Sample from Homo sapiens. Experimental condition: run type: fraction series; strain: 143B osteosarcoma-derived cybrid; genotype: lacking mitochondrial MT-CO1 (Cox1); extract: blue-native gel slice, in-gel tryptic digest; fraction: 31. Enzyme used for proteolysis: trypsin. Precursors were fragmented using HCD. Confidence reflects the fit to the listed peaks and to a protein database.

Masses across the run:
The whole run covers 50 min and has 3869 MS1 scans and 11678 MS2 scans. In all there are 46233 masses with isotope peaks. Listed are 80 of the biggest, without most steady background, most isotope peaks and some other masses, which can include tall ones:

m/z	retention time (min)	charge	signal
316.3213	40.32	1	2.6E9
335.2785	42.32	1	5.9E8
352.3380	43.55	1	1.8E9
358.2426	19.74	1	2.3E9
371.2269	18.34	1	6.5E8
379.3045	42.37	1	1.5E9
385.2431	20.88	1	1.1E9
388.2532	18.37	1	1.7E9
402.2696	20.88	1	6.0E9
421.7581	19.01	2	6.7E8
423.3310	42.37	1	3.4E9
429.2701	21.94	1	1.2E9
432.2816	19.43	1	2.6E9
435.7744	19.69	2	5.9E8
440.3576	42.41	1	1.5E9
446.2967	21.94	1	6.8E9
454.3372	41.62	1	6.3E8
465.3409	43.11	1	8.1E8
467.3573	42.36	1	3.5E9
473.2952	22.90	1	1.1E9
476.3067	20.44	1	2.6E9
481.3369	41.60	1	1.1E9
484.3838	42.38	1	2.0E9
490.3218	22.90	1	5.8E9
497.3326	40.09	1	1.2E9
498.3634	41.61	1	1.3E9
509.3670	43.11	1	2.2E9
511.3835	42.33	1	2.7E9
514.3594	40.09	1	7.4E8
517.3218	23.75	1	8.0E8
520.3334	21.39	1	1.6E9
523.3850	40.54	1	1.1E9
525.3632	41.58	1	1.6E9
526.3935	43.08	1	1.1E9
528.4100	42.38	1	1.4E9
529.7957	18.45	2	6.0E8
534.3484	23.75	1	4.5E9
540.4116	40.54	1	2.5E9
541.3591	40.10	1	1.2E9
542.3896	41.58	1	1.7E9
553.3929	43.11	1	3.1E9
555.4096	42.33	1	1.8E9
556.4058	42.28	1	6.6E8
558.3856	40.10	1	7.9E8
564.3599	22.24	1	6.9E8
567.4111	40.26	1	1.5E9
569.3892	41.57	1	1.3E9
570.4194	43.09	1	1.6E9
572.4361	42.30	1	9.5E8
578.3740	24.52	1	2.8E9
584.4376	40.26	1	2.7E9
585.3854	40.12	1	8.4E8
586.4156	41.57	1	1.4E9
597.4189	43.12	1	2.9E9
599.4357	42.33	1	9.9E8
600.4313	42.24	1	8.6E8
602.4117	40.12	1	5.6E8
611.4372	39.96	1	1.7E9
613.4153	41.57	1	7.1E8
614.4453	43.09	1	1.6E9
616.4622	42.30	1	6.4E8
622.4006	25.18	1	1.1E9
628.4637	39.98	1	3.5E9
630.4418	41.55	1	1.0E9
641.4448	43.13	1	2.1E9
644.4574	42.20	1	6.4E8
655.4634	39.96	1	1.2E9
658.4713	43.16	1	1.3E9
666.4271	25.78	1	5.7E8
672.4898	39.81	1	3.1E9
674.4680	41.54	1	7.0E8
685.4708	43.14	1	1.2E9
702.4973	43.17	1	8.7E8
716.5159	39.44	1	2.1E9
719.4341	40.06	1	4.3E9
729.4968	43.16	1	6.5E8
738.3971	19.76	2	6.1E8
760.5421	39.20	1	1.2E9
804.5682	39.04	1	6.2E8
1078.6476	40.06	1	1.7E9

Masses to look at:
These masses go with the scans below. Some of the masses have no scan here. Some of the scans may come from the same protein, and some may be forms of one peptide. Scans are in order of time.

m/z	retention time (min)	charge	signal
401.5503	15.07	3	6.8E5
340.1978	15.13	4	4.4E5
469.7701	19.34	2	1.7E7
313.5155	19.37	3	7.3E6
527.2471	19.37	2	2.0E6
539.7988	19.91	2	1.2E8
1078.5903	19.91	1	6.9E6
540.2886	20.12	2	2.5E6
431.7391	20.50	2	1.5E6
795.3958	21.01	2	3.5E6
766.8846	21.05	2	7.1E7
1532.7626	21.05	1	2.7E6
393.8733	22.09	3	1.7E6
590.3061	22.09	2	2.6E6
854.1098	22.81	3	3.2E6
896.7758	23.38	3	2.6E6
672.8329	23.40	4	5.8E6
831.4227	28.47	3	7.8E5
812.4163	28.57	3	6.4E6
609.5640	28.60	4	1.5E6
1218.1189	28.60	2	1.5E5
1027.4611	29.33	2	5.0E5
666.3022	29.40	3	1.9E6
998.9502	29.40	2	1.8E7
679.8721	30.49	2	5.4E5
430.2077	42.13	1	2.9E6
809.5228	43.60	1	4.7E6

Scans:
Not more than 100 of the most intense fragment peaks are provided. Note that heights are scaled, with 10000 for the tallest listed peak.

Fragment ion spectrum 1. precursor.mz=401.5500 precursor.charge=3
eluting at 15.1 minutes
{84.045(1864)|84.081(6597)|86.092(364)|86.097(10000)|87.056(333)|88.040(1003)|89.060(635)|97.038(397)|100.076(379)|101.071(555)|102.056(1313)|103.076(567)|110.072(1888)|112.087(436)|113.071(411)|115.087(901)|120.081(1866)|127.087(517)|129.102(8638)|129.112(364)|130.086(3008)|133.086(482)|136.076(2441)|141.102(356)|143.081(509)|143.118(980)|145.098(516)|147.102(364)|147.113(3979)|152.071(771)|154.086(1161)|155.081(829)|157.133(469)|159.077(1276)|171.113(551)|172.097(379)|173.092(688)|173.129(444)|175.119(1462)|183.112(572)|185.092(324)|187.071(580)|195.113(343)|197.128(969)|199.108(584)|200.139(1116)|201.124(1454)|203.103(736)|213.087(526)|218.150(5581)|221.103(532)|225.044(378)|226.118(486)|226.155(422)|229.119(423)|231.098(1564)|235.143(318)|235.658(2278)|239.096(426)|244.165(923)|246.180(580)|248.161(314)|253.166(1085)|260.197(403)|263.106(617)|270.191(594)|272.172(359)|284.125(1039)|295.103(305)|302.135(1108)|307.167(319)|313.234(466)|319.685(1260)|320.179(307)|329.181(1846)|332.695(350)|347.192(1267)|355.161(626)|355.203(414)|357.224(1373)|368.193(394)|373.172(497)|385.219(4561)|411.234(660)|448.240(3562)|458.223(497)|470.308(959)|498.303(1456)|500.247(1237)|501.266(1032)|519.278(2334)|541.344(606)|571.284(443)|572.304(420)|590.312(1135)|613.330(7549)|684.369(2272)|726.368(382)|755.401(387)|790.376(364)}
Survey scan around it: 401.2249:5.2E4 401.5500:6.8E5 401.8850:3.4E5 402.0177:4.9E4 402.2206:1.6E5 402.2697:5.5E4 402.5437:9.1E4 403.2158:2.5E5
Top hit: IRDIDAATEAK
Chance of being right: 0.99
Other candidates: n/a
Protein: Oxysterol-binding protein-related protein 9 (OSBPL9, Q96SU4)
Peaks accounted for: 147.113 = y1, 218.150 = y2, 347.192 = y3, 448.240 = y4, 519.278 = y5, 590.312 = y6, 270.191 = b2, 385.219 = b3, 498.303 = b4, 613.330 = b5, 307.167 = b5^2, 684.369 = b6, 755.401 = b7, 129.102 = y1-18, 130.086 = y1-17, 200.139 = y2-18, 201.124 = y2-17, 329.181 = y3-18, 501.266 = y5-18, 572.304 = y6-18, 458.223 = y9-18^2, 253.166 = b2-17, 127.087 = b2-17^2, 368.193 = b3-17, 357.224 = a3, 470.308 = a4, 115.087 = AA-28 internal, 143.081 = AA internal, 145.098 = AT-28 internal, 155.081 = AT-18 internal, 159.077 = DA-28 internal, 173.092 = AT internal, 187.071 = DA internal, 203.103 = TE-28 internal, 213.087 = TE-18 internal, 229.119 = DI internal, 231.098 = TE internal, 284.125 = ATE-18 internal, 302.135 = ATE internal, 373.172 = AATE internal, 500.247 = RDID internal, 84.045 = imm E-18, 84.081 = imm K-17, 86.097 = imm L/I, 88.040 = imm D, 102.056 = imm E, 112.087 = imm R-17, 129.112 = imm R

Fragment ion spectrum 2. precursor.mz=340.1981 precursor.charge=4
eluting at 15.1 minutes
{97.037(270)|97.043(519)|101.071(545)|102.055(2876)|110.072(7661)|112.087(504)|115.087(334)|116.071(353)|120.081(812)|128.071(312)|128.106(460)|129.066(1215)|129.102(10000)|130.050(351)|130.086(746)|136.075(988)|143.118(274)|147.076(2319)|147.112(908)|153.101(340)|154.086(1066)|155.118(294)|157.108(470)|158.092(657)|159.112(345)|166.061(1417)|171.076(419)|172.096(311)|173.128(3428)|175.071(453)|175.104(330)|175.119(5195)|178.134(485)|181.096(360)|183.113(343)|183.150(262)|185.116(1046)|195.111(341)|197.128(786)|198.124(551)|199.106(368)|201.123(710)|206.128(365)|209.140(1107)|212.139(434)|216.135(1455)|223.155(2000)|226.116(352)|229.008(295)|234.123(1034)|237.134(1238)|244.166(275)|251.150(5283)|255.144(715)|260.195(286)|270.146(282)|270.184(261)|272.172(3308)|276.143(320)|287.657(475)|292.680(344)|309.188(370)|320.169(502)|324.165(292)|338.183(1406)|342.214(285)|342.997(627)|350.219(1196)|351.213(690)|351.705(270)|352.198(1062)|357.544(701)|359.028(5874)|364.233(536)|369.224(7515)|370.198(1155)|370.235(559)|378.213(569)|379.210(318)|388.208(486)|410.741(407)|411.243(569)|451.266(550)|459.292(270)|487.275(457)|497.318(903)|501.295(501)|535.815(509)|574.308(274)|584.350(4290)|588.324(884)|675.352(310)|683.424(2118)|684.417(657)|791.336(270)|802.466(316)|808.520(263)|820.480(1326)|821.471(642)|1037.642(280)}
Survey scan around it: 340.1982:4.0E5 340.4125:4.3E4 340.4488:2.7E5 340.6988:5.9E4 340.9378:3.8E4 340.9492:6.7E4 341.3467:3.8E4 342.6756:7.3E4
Top hit: SSLHLHVSKPPR
Chance of being right: 0.99
Other candidates: n/a
Protein: BOS complex subunit NCLN (NCLN, Q969V3)
Peaks accounted for: 175.119 = y1, 272.172 = y2, 369.224 = y3, 185.116 = y3^2, 497.318 = y4, 584.350 = y5, 292.680 = y5^2, 683.424 = y6, 342.214 = y6^2, 820.480 = y7, 410.741 = y7^2, 535.815 = y9^2, 357.544 = y9^3, 175.071 = b2, 675.352 = b6, 338.183 = b6^2, 157.108 = y1-18, 158.092 = y1-17, 255.144 = y2-17, 351.213 = y3-18, 352.198 = y3-17, 802.466 = y7-18, 270.146 = b3-18, 147.076 = a2, 324.165 = HVS internal, 350.219 = LHV internal, 364.233 = LHL internal, 388.208 = HLH internal, 451.266 = SLHL internal, 487.275 = HLHV internal, 501.295 = LHLH internal, 110.072 = imm H, 112.087 = imm R-17

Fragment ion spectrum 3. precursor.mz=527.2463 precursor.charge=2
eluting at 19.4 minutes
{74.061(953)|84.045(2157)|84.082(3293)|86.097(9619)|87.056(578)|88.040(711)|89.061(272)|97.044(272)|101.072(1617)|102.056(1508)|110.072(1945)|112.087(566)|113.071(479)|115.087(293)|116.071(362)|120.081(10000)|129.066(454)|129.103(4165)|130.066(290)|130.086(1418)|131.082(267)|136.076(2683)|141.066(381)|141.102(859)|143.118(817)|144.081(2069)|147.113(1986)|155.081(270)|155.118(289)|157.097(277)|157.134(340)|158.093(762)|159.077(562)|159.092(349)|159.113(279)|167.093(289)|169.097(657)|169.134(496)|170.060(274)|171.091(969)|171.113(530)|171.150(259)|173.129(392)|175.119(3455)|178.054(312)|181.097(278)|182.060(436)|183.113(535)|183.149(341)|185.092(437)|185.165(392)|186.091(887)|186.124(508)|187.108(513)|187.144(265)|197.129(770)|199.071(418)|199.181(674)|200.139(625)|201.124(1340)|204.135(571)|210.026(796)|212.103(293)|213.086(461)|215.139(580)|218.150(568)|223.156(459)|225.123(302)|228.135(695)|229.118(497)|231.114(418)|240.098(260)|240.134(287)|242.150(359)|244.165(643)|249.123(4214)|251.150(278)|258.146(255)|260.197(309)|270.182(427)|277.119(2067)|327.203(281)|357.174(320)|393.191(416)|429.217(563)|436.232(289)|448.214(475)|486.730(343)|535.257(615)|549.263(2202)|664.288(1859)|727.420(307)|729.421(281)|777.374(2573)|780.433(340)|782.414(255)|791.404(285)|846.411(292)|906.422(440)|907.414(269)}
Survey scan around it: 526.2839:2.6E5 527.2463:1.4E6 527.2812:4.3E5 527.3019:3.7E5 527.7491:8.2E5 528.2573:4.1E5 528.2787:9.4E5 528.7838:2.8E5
Top hit: FELDTSE[+57.0215]R
Chance of being right: 0.75
Other candidates: none of these, 0.25
Protein: Dolichyl-diphosphooligosaccharide--protein glycosyltransferase subunit 2 (RPN2, P04844), if the peptide is right
Peaks accounted for: 175.119 = y1, 448.214 = y3, 549.263 = y4, 664.288 = y5, 777.374 = y6, 906.422 = y7, 277.119 = b2, 158.093 = y1-17, 249.123 = a2, 74.061 = imm T, 84.045 = imm E-18, 86.097 = imm L/I, 88.040 = imm D, 102.056 = imm E, 112.087 = imm R-17, 120.081 = imm F

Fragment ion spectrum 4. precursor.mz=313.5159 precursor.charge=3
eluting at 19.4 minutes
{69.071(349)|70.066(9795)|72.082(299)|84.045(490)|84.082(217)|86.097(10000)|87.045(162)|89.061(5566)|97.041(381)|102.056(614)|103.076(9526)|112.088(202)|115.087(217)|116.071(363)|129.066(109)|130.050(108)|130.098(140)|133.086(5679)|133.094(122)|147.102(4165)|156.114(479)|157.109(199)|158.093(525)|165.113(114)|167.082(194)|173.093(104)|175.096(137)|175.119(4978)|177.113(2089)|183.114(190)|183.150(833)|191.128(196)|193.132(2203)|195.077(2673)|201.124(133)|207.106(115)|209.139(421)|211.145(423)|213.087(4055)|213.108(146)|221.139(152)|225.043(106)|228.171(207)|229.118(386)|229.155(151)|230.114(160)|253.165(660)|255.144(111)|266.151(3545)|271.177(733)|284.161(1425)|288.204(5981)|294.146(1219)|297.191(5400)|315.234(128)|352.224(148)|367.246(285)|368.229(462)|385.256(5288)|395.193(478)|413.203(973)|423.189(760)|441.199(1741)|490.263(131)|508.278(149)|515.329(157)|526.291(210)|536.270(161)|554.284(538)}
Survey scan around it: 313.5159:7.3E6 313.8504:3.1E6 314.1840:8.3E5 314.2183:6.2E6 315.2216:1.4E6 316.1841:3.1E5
Top hit: DPLDLPLR
Chance of being right: 0.98
Other candidates: n/a
Protein: Superkiller complex protein 2 (SKIC2, Q15477)
Peaks accounted for: 175.119 = y1, 288.204 = y2, 385.256 = y3, 193.132 = y3^2, 213.087 = b2, 441.199 = b4, 554.284 = b5, 157.109 = y1-18, 158.093 = y1-17, 271.177 = y2-17, 367.246 = y3-18, 368.229 = y3-17, 195.077 = b2-18, 423.189 = b4-18, 536.270 = b5-18, 413.203 = a4, 526.291 = a5, 183.150 = PL-28 internal, 201.124 = LD-28 internal, 211.145 = PL internal, 229.118 = LD internal, 70.066 = imm P, 86.097 = imm L/I, 112.088 = imm R-17

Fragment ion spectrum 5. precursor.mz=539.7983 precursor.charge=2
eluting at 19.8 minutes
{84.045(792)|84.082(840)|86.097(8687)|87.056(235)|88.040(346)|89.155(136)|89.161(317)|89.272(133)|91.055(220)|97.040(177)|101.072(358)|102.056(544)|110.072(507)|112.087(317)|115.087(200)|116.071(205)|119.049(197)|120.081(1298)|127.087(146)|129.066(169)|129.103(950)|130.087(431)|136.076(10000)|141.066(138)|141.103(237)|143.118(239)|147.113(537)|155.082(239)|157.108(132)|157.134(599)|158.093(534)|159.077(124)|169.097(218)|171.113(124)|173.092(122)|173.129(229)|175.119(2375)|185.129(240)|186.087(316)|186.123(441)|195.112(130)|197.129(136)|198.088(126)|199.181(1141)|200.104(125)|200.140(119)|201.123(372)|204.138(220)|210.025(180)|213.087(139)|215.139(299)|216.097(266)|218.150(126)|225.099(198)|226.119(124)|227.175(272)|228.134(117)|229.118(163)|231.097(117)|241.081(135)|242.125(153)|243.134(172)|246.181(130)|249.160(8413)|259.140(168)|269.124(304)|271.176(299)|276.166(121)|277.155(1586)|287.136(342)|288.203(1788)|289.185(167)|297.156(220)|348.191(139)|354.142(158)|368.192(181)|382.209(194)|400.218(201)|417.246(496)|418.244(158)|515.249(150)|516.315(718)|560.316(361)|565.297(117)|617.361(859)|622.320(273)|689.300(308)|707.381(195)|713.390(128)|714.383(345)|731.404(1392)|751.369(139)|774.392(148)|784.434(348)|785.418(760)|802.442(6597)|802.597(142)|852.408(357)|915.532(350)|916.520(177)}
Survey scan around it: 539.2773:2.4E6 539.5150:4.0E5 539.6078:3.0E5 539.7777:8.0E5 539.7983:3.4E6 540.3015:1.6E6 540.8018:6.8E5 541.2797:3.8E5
Top hit: YIANTVELR
Chance of being right: 0.99
Other candidates: n/a
Protein: Dolichyl-diphosphooligosaccharide--protein glycosyltransferase subunit 2 (RPN2, P04844)
Peaks accounted for: 175.119 = y1, 288.203 = y2, 417.246 = y3, 516.315 = y4, 617.361 = y5, 731.404 = y6, 802.442 = y7, 915.532 = y8, 277.155 = b2, 348.191 = b3, 157.108 = y1-18, 158.093 = y1-17, 271.176 = y2-17, 400.218 = y3-17, 713.390 = y6-18, 714.383 = y6-17, 784.434 = y7-18, 785.418 = y7-17, 249.160 = a2, 157.134 = IA-28 internal, 173.129 = TV-28 internal, 185.129 = IA internal, 186.087 = AN internal, 198.088 = NT-18 internal, 201.123 = TV internal, 215.139 = EL-28 internal, 216.097 = NT internal, 229.118 = VE internal, 243.134 = EL internal, 269.124 = ANT-18 internal, 287.136 = ANT internal, 84.045 = imm E-18, 86.097 = imm L/I, 87.056 = imm N, 102.056 = imm E, 112.087 = imm R-17, 136.076 = imm Y

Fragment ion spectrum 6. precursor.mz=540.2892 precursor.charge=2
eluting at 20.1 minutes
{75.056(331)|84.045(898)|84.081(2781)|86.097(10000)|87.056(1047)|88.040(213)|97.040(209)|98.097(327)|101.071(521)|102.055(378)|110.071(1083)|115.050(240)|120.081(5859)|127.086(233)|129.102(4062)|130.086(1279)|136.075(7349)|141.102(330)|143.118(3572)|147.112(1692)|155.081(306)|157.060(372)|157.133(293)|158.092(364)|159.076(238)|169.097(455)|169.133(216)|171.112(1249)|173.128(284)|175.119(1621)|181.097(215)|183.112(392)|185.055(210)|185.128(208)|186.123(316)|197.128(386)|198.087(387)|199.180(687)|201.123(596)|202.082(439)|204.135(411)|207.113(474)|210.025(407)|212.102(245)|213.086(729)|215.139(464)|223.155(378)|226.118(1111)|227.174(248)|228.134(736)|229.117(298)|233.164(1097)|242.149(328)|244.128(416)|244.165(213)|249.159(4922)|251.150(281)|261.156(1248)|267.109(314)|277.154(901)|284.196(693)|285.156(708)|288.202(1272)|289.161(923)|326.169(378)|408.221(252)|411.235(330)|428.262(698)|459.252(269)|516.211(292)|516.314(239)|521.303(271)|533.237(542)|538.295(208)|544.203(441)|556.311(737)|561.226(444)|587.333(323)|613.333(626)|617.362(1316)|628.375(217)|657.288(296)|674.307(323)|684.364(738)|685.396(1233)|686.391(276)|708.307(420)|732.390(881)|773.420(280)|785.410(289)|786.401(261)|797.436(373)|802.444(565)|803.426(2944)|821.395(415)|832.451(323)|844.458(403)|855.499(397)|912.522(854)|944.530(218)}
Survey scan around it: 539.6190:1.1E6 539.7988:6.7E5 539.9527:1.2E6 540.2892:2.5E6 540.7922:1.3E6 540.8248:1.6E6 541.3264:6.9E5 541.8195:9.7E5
Relative to scan 5, the neutral mass is about 0.98 Da heavier. Shared peaks include scan 5's b2, y1, y2, y4 and y5. Moved by the same mass: that scan's y6 to 732.390, y7 to 803.426.
Top hit: YIAN[+0.9840]TVELR
Chance of being right: 0.75
Other candidates: none of these, 0.25
Protein: Dolichyl-diphosphooligosaccharide--protein glycosyltransferase subunit 2 (RPN2, P04844), if the peptide is right
Peaks accounted for: 175.119 = y1, 288.202 = y2, 516.314 = y4, 617.362 = y5, 732.390 = y6, 803.426 = y7, 277.154 = b2, 158.092 = y1-17, 785.410 = y7-18, 786.401 = y7-17, 249.159 = a2, 84.045 = imm E-18, 86.097 = imm L/I, 102.055 = imm E, 136.075 = imm Y

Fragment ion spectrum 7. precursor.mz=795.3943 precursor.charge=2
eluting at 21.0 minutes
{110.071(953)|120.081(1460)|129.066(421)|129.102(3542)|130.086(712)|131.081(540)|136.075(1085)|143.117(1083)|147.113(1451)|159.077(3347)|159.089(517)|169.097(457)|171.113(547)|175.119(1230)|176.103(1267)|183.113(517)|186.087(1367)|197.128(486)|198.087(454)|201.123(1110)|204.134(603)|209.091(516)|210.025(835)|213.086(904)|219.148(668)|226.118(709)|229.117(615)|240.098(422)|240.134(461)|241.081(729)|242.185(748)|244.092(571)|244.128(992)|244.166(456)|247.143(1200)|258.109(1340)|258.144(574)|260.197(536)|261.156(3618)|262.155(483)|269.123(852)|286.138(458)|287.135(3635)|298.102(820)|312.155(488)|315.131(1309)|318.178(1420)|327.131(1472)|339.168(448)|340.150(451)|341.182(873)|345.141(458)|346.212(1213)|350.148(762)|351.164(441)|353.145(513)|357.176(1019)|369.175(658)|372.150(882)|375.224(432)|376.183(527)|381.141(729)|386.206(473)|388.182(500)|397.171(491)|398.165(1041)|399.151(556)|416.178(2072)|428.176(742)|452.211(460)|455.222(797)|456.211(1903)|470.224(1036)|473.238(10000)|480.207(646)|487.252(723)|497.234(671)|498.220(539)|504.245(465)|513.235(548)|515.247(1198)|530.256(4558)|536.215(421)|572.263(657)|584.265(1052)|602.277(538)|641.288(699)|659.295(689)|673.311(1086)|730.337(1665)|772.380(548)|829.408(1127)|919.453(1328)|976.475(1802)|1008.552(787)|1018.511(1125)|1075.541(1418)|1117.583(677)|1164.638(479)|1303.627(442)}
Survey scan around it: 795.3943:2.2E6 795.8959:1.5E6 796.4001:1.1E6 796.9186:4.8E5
Top hit: TGQEVVFVAE[+57.0215]PDNK
Chance of being right: 0.70
Other candidates: none of these, 0.30
Protein: Dolichyl-diphosphooligosaccharide--protein glycosyltransferase subunit 2 (RPN2, P04844), if the peptide is right
Peaks accounted for: 147.113 = y1, 261.156 = y2, 376.183 = y3, 473.238 = y4, 659.295 = y5, 730.337 = y6, 829.408 = y7, 976.475 = y8, 1075.541 = y9, 159.077 = b2, 287.135 = b3, 416.178 = b4, 515.247 = b5, 129.102 = y1-18, 130.086 = y1-17, 244.128 = y2-17, 455.222 = y4-18, 456.211 = y4-17, 641.288 = y5-18, 269.123 = b3-18, 398.165 = b4-18, 399.151 = b4-17, 497.234 = b5-18, 498.220 = b5-17, 131.081 = a2, 388.182 = a4, 487.252 = a5, 143.117 = VA-28 internal, 171.113 = VA internal, 186.087 = GQ internal, 201.123 = EV-28 internal, 213.086 = PD internal, 219.148 = VF-28 internal, 229.117 = EV internal, 240.098 = QE-18 internal, 247.143 = VF internal, 258.109 = QE internal, 315.131 = GQE internal, 327.131 = PDN internal, 339.168 = QEV-18 internal, 346.212 = VVF internal, 357.176 = QEV internal, 504.245 = FVAE[+57.0215] internal, 120.081 = imm F

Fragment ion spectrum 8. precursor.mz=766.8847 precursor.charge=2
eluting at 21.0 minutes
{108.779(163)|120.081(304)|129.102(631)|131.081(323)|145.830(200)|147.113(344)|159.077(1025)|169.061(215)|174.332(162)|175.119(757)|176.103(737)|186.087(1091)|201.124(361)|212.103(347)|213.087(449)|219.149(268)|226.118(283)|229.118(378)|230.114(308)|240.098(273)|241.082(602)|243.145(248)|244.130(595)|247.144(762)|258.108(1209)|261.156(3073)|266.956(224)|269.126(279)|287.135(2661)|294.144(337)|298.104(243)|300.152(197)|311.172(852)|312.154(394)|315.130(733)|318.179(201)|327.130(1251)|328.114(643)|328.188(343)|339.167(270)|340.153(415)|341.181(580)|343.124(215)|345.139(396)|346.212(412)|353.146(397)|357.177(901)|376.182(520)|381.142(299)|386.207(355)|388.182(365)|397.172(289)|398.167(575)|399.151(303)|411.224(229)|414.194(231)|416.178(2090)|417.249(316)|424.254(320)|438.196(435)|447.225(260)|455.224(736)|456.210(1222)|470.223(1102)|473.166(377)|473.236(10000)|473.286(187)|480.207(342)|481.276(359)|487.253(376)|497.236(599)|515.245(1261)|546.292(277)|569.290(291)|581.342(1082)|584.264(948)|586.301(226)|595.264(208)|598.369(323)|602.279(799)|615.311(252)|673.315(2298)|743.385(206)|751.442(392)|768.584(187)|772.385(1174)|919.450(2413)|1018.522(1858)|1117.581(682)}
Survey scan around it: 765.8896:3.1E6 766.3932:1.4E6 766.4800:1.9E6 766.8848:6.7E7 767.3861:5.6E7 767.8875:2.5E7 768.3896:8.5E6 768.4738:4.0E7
Top hit: TGQEVVFVAEPDNK
Chance of being right: 0.99
Other candidates: n/a
Protein: Dolichyl-diphosphooligosaccharide--protein glycosyltransferase subunit 2 (RPN2, P04844)
Peaks accounted for: 147.113 = y1, 261.156 = y2, 376.182 = y3, 473.236 = y4, 602.279 = y5, 673.315 = y6, 772.385 = y7, 919.450 = y8, 1018.522 = y9, 1117.581 = y10, 159.077 = b2, 287.135 = b3, 416.178 = b4, 515.245 = b5, 129.102 = y1-18, 243.145 = y2-18, 244.130 = y2-17, 455.224 = y4-18, 456.210 = y4-17, 584.264 = y5-18, 615.311 = y11-17^2, 269.126 = b3-18, 398.167 = b4-18, 399.151 = b4-17, 497.236 = b5-18, 131.081 = a2, 388.182 = a4, 487.253 = a5, 186.087 = GQ internal, 201.124 = EV-28 internal, 213.087 = PD internal, 219.149 = VF-28 internal, 229.118 = EV internal, 230.114 = QE-28 internal, 240.098 = QE-18 internal, 247.144 = VF internal, 258.108 = QE internal, 315.130 = GQE internal, 318.179 = FVA internal, 327.130 = PDN internal, 328.188 = EVV internal, 339.167 = QEV-18 internal, 346.212 = VVF internal, 357.177 = QEV internal, 417.249 = VFVA internal, 447.225 = FVAE internal, 120.081 = imm F

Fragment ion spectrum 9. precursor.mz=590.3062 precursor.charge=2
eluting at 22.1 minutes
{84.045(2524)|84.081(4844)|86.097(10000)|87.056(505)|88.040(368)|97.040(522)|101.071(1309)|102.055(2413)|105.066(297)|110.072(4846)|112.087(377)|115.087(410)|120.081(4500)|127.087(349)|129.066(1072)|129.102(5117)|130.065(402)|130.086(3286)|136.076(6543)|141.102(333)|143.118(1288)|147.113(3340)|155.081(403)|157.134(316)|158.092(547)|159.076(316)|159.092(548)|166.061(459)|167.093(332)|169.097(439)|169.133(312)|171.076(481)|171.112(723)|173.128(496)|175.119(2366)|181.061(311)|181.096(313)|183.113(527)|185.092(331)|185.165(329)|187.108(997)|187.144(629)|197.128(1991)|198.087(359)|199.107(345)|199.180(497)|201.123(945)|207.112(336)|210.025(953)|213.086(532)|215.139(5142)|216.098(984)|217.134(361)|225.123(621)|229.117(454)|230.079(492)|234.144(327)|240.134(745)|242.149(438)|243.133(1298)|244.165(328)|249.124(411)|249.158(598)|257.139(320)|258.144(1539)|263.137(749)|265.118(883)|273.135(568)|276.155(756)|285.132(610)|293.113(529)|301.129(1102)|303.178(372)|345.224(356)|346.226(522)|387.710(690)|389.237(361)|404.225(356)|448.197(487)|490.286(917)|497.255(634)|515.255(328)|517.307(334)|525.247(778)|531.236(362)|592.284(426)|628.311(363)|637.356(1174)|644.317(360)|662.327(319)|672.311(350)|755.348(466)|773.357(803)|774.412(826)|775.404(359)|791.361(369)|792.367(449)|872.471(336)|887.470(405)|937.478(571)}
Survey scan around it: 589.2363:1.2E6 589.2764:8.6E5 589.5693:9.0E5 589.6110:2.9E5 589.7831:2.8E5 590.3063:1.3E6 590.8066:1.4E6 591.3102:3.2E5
Top hit: EIYHFTLEK
Chance of being right: 0.99
Other candidates: n/a
Protein: COP9 signalosome complex subunit 4 (COPS4, Q9BT78)
Peaks accounted for: 147.113 = y1, 276.155 = y2, 389.237 = y3, 490.286 = y4, 637.356 = y5, 774.412 = y6, 387.710 = y6^2, 937.478 = y7, 243.133 = b2, 129.102 = y1-18, 130.086 = y1-17, 258.144 = y2-18, 225.123 = b2-18, 525.247 = b4-18, 672.311 = b5-18, 773.357 = b6-18, 102.055 = a1, 215.139 = a2, 249.124 = FT internal, 257.139 = HF-28 internal, 273.135 = YH-28 internal, 285.132 = HF internal, 301.129 = YH internal, 448.197 = YHF internal, 84.045 = imm E-18, 84.081 = imm K-17, 86.097 = imm L/I, 110.072 = imm H, 120.081 = imm F, 136.076 = imm Y

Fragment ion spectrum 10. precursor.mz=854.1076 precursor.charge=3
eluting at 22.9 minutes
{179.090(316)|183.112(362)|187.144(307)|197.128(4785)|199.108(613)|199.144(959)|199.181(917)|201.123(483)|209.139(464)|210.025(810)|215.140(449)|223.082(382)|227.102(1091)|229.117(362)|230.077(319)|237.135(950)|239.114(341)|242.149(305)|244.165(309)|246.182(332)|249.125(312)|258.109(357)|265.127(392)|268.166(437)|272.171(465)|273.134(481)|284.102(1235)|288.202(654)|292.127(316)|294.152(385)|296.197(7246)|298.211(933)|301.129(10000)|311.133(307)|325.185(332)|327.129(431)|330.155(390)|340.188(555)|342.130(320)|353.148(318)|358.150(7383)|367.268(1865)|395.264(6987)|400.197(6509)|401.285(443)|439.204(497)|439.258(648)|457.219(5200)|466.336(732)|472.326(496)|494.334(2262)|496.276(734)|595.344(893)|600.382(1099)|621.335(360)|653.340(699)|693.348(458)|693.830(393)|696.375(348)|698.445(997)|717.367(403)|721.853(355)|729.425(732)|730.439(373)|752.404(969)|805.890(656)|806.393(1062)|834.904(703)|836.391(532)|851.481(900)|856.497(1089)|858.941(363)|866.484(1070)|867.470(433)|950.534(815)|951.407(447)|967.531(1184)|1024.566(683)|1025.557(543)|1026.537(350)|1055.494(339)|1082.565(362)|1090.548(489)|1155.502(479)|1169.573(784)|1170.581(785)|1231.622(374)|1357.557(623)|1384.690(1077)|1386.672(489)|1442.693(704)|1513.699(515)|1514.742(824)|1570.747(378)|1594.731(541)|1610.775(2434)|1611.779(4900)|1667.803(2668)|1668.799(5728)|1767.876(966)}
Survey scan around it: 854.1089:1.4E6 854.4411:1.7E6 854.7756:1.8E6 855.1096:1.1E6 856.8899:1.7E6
Top hit: YH[+57.0215]VPVVVVPEGSASDTHEQAILR
Chance of being right: 0.20
Other candidates: [+57.0215]-YHVPVVVVPEGSASDTHEQAILR, 0.15; none of these, 0.65
Positional isomers that this scan does not fully resolve.
Protein: Dolichyl-diphosphooligosaccharide--protein glycosyltransferase subunit 2 (RPN2, P04844), if the peptide is right
Fragments explained for the first candidate: 288.202 = y2, 401.285 = y3, 472.326 = y4, 600.382 = y5, 729.425 = y6, 866.484 = y7, 967.531 = y8, 1082.565 = y9, 1169.573 = y10, 1384.690 = y13, 1513.699 = y14, 1610.775 = y15, 805.890 = y15^2, 358.150 = b2, 457.219 = b3, 229.117 = b3^2, 653.340 = b5, 752.404 = b6, 851.481 = b7, 950.534 = b8, 696.375 = b13^2, 439.204 = b3-18, 330.155 = a2, 296.197 = VPV internal, 298.211 = VVV internal, 395.264 = VPVV internal, 494.334 = PVVVV internal, 806.393 = y15^2 M+1, 1170.581 = y10 M+1

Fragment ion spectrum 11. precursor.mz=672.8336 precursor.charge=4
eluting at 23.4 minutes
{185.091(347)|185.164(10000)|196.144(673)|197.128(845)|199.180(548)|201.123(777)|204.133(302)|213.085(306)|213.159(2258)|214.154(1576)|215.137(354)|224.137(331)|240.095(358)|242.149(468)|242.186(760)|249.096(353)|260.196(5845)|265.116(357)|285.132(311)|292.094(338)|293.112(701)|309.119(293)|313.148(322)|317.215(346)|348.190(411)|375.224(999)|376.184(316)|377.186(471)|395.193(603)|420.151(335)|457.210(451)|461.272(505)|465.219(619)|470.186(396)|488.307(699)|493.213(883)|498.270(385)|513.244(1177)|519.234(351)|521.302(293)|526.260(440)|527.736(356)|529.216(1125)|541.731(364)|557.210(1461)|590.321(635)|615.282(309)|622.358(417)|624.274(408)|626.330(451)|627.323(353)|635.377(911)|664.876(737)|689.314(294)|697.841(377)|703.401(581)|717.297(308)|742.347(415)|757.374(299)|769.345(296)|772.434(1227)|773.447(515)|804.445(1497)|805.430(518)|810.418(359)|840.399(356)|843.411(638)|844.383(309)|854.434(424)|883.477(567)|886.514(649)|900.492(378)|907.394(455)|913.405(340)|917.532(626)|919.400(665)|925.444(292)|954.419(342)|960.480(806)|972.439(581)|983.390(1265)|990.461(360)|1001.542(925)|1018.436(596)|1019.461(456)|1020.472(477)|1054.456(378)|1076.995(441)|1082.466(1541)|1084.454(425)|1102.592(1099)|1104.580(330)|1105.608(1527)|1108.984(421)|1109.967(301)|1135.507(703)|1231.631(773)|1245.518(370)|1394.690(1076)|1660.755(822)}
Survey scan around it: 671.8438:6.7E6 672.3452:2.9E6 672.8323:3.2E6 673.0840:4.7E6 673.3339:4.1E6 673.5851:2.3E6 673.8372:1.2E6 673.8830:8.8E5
Top hit: LVSGM[+15.9949]QHPGSAGGVYETTQHFIDIK
Chance of being right: 0.99
Other candidates: n/a
Protein: Protein ERGIC-53 (LMAN1, P49257)
Peaks accounted for: 260.196 = y2, 375.224 = y3, 488.307 = y4, 635.377 = y5, 772.434 = y6, 900.492 = y7, 1001.542 = y8, 1102.592 = y9, 1231.631 = y10, 1394.690 = y11, 960.480 = y18^2, 213.159 = b2, 844.383 = b17^2, 242.186 = y2-18, 615.282 = b6-17, 376.184 = b7-18^2, 185.164 = a2, 292.094 = SGM[+15.9949] internal, 313.148 = PGSA internal, 420.151 = SGM[+15.9949]Q internal, 513.244 = HFID internal

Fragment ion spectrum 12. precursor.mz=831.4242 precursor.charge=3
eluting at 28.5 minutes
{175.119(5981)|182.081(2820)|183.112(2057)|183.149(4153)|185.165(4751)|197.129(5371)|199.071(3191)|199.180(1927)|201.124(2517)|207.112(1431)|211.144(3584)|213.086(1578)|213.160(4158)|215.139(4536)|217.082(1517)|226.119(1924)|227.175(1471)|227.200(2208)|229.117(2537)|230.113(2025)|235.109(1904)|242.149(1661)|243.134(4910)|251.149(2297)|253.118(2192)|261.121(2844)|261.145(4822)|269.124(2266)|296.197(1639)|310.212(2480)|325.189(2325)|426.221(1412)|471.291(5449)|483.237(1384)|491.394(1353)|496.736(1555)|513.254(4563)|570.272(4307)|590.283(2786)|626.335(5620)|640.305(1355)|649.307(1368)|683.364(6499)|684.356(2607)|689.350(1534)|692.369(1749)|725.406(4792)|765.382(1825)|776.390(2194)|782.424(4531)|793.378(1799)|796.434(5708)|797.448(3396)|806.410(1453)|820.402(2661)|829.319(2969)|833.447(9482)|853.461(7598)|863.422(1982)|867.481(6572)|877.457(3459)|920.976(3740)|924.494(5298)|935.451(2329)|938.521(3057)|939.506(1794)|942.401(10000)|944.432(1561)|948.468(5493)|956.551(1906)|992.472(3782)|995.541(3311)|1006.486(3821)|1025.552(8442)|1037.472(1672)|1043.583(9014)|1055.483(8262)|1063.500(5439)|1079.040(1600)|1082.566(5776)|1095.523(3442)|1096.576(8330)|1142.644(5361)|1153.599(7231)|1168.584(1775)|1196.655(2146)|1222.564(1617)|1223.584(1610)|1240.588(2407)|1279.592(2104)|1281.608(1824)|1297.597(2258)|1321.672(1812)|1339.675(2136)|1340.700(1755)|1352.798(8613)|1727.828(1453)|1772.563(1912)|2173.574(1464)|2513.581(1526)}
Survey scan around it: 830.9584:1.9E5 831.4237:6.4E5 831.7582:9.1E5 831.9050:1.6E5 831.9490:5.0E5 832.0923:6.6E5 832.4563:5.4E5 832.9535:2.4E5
Top hit: KNFE[+57.0215]SLSEAFSVASAAAVLSHNR
Chance of being right: 0.50
Other candidates: K[+57.0215]NFESLSEAFSVASAAAVLSHNR, 0.05; none of these, 0.45
Positional isomers that this scan does not fully resolve.
Protein: Dolichyl-diphosphooligosaccharide--protein glycosyltransferase subunit 2 (RPN2, P04844), if the peptide is right
Fragments explained for the first candidate: 175.119 = y1, 426.221 = y3, 513.254 = y4, 626.335 = y5, 725.406 = y6, 796.434 = y7, 867.481 = y8, 938.521 = y9, 1025.552 = y10, 1096.576 = y11, 776.390 = b6, 863.422 = b7, 992.472 = b8, 496.736 = b8^2, 1063.500 = b9, 1297.597 = b11, 649.307 = b11^2, 806.410 = y16-18^2, 226.119 = b2-17, 1279.592 = b11-18, 640.305 = b11-18^2, 230.113 = ASA internal, 242.149 = AAV internal

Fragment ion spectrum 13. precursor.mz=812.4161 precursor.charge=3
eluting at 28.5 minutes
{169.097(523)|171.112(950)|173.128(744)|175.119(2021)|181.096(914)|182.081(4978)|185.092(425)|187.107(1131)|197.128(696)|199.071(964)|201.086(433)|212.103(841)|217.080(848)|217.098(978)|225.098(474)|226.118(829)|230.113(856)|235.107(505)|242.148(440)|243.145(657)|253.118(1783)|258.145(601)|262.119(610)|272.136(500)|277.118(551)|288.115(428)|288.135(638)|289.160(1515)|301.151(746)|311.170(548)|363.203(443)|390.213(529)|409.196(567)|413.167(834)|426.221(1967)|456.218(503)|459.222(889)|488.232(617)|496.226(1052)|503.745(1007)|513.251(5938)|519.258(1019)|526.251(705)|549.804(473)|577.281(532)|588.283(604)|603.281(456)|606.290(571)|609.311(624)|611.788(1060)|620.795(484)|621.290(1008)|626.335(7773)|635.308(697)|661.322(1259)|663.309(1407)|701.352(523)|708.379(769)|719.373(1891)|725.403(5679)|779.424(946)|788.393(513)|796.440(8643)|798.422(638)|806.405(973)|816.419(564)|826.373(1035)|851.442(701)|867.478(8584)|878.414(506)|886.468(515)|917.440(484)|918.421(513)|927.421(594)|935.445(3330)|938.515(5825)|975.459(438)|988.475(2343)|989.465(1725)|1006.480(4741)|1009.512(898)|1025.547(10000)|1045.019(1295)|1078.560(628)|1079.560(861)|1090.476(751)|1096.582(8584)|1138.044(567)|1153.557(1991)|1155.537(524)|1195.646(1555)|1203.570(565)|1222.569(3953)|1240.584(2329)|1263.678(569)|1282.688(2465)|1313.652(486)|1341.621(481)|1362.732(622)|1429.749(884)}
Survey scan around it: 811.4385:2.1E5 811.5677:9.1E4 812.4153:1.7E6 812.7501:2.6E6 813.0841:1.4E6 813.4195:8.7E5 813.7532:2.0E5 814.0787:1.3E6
Top hit: KNFESLSEAFSVASAAAVLSHNR
Chance of being right: 0.99
Other candidates: n/a
Protein: Dolichyl-diphosphooligosaccharide--protein glycosyltransferase subunit 2 (RPN2, P04844)
Peaks accounted for: 175.119 = y1, 289.160 = y2, 426.221 = y3, 513.251 = y4, 626.335 = y5, 725.403 = y6, 363.203 = y6^2, 796.440 = y7, 867.478 = y8, 938.515 = y9, 1025.547 = y10, 1096.582 = y11, 1195.646 = y12, 1282.688 = y13, 1429.749 = y14, 243.145 = b2, 390.213 = b3, 519.258 = b4, 606.290 = b5, 719.373 = b6, 806.405 = b7, 935.445 = b8, 1006.480 = b9, 503.745 = b9^2, 1153.557 = b10, 577.281 = b10^2, 1240.584 = b11, 620.795 = b11^2, 272.136 = y2-17, 409.196 = y3-17, 496.226 = y4-17, 609.311 = y5-17, 708.379 = y6-17, 779.424 = y7-17, 1079.560 = y11-17, 226.118 = b2-17, 588.283 = b5-18, 701.352 = b6-18, 788.393 = b7-18, 917.440 = b8-18, 918.421 = b8-17, 459.222 = b8-18^2, 988.475 = b9-18, 989.465 = b9-17, 1222.569 = b11-18, 611.788 = b11-18^2, 661.322 = b12-18^2, 169.097 = SV-18 internal, 171.112 = VA internal, 187.107 = SV internal, 199.071 = ES-18 internal, 201.086 = EA internal, 212.103 = ASA-18 internal, 217.080 = ES internal, 217.098 = FS-18 internal, 225.098 = SH internal, 230.113 = ASA internal, 235.107 = FS internal, 242.148 = AAV internal, 258.145 = SVA internal, 262.119 = NF internal, 277.118 = FE internal, 301.151 = ASAA internal

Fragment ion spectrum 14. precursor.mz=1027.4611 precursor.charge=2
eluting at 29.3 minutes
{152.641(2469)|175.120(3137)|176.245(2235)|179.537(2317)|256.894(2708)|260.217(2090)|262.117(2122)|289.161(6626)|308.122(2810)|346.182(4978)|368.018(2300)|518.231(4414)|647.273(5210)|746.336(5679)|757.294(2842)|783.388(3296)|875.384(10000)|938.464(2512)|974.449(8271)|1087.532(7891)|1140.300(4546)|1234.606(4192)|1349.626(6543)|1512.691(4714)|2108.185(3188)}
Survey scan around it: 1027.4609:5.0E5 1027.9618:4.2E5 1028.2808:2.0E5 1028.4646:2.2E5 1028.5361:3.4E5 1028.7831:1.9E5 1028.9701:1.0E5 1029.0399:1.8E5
Top hit: FSSGYYDFLVEVEGD[+57.0215]NR
Chance of being right: 0.70
Other candidates: none of these, 0.30
Protein: Dolichyl-diphosphooligosaccharide--protein glycosyltransferase subunit 2 (RPN2, P04844), if the peptide is right
Peaks accounted for: 175.120 = y1, 289.161 = y2, 518.231 = y4, 647.273 = y5, 746.336 = y6, 875.384 = y7, 974.449 = y8, 1087.532 = y9, 1234.606 = y10, 1349.626 = y11, 1512.691 = y12, 308.122 = SGY internal

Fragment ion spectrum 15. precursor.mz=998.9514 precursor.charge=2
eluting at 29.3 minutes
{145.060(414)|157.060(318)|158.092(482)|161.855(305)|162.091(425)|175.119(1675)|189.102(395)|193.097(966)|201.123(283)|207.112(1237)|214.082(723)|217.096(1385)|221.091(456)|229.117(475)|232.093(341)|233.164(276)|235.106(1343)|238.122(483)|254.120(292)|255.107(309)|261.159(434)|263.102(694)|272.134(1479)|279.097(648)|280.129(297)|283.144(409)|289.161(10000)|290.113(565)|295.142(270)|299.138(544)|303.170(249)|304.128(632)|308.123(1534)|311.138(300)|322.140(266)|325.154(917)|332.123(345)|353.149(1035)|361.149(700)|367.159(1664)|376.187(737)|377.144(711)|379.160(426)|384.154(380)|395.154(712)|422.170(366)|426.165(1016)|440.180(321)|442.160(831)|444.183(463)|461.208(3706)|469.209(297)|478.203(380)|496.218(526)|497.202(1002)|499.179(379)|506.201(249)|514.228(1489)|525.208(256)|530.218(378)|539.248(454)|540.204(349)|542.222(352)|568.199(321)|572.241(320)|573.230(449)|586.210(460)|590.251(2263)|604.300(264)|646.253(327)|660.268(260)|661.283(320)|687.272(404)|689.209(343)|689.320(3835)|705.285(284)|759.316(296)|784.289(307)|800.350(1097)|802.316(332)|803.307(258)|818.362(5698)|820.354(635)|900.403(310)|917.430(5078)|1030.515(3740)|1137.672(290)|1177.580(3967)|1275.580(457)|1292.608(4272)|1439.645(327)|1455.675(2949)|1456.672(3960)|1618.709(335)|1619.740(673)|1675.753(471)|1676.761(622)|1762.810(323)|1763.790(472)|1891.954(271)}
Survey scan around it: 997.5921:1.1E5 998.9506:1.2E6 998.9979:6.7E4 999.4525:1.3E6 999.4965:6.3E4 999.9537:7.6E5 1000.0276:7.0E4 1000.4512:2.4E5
Top hit: FSSGYYDFLVEVEGDNR
Chance of being right: 0.99
Other candidates: n/a
Protein: Dolichyl-diphosphooligosaccharide--protein glycosyltransferase subunit 2 (RPN2, P04844)
Peaks accounted for: 175.119 = y1, 289.161 = y2, 461.208 = y4, 590.251 = y5, 689.320 = y6, 818.362 = y7, 917.430 = y8, 1030.515 = y9, 1177.580 = y10, 1292.608 = y11, 1455.675 = y12, 1675.753 = y14, 235.106 = b2, 322.140 = b3, 379.160 = b4, 542.222 = b5, 705.285 = b6, 158.092 = y1-17, 272.134 = y2-17, 444.183 = y4-17, 572.241 = y5-18, 573.230 = y5-17, 800.350 = y7-18, 900.403 = y8-17, 1275.580 = y11-17, 217.096 = b2-18, 304.128 = b3-18, 361.149 = b4-18, 687.272 = b6-18, 207.112 = a2, 514.228 = a5, 145.060 = SG internal, 193.097 = GY-28 internal, 201.123 = VE-28 internal, 214.082 = SSG-18 internal, 221.091 = GY internal, 229.117 = VE internal, 232.093 = SSG internal, 233.164 = FL-28 internal, 261.159 = FL internal, 263.102 = DF internal, 279.097 = YD internal, 290.113 = SGY-18 internal, 308.123 = SGY internal, 376.187 = DFL internal, 384.154 = GYY internal, 395.154 = SSGY internal, 426.165 = YDF internal, 442.160 = YYD internal, 499.179 = GYYD internal, 539.248 = YDFL internal, 1456.672 = y12 M+1, 1676.761 = y14 M+1

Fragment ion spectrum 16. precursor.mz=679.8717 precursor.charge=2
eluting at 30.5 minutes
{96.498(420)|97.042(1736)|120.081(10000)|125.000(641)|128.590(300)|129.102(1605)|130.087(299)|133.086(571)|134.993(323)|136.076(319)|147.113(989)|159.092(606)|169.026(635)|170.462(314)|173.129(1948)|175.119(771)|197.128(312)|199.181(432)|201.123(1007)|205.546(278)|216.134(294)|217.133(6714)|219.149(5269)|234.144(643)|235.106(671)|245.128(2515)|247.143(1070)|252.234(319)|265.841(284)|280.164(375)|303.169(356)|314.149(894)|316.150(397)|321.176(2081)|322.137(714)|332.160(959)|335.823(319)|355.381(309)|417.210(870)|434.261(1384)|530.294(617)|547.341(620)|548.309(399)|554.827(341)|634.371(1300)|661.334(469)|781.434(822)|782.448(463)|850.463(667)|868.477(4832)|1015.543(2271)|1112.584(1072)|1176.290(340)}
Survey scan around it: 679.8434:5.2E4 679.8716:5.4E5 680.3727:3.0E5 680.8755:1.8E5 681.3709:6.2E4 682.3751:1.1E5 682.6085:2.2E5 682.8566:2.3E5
Top hit: FVPFSFSLLSSK
Chance of being right: 0.99
Other candidates: n/a
Protein: V-type proton ATPase 116 kDa subunit a 2 (ATP6V0A2, Q9Y487)
Peaks accounted for: 147.113 = y1, 234.144 = y2, 321.176 = y3, 434.261 = y4, 547.341 = y5, 634.371 = y6, 781.434 = y7, 868.477 = y8, 1015.543 = y9, 1112.584 = y10, 247.143 = b2, 129.102 = y1-18, 130.087 = y1-17, 216.134 = y2-18, 303.169 = y3-18, 850.463 = y8-18, 219.149 = a2, 173.129 = SL-28 internal, 197.128 = VP internal, 201.123 = SL internal, 217.133 = PF-28 internal, 235.106 = FS internal, 245.128 = PF internal, 314.149 = PFS-18 internal, 322.137 = SFS internal, 332.160 = PFS internal, 120.081 = imm F

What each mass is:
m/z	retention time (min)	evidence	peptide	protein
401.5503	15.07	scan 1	IRDIDAATEAK	OSBPL9
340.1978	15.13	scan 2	SSLHLHVSKPPR	NCLN
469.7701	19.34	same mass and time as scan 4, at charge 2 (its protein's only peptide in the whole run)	DPLDLPLR	SKIC2 (rests on one peptide)
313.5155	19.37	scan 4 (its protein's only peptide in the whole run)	DPLDLPLR	SKIC2 (rests on one peptide)
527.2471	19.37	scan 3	FELDTSE[+57.0215]R (uncertain)	RPN2, if the peptide is right
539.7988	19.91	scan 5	YIANTVELR	RPN2
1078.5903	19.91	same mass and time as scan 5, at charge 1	YIANTVELR	RPN2
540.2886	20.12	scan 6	YIAN[+0.9840]TVELR (uncertain)	RPN2, if the peptide is right
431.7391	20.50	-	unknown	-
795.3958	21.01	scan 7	TGQEVVFVAE[+57.0215]PDNK (uncertain)	RPN2, if the peptide is right
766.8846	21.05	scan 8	TGQEVVFVAEPDNK	RPN2
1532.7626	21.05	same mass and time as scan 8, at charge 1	TGQEVVFVAEPDNK	RPN2
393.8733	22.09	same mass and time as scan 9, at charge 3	EIYHFTLEK	COPS4
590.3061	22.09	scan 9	EIYHFTLEK	COPS4
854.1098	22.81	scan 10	YH[+57.0215]VPVVVVPEGSASDTHEQAILR (only a guess)	RPN2, if the peptide is right
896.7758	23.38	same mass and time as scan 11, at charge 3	LVSGM[+15.9949]QHPGSAGGVYETTQHFIDIK	LMAN1
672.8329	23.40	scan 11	LVSGM[+15.9949]QHPGSAGGVYETTQHFIDIK	LMAN1
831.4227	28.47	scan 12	KNFE[+57.0215]SLSEAFSVASAAAVLSHNR (uncertain)	RPN2, if the peptide is right
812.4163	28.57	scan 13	KNFESLSEAFSVASAAAVLSHNR	RPN2
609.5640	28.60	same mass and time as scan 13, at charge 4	KNFESLSEAFSVASAAAVLSHNR	RPN2
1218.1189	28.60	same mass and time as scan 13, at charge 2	KNFESLSEAFSVASAAAVLSHNR	RPN2
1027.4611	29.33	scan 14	FSSGYYDFLVEVEGD[+57.0215]NR (uncertain)	RPN2, if the peptide is right
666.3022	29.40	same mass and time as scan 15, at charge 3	FSSGYYDFLVEVEGDNR	RPN2
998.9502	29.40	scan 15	FSSGYYDFLVEVEGDNR	RPN2
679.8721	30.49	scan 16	FVPFSFSLLSSK	ATP6V0A2
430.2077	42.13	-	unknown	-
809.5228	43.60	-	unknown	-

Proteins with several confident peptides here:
- Scans 5, 8, 13 and 15: 4 peptides of Dolichyl-diphosphooligosaccharide--protein glycosyltransferase subunit 2 (RPN2, P04844). These scans cover residues 244-266, 341-366 and 443-456 of its 631 residues. Scans 3, 6, 7, 10, 12 and 14 may belong here too.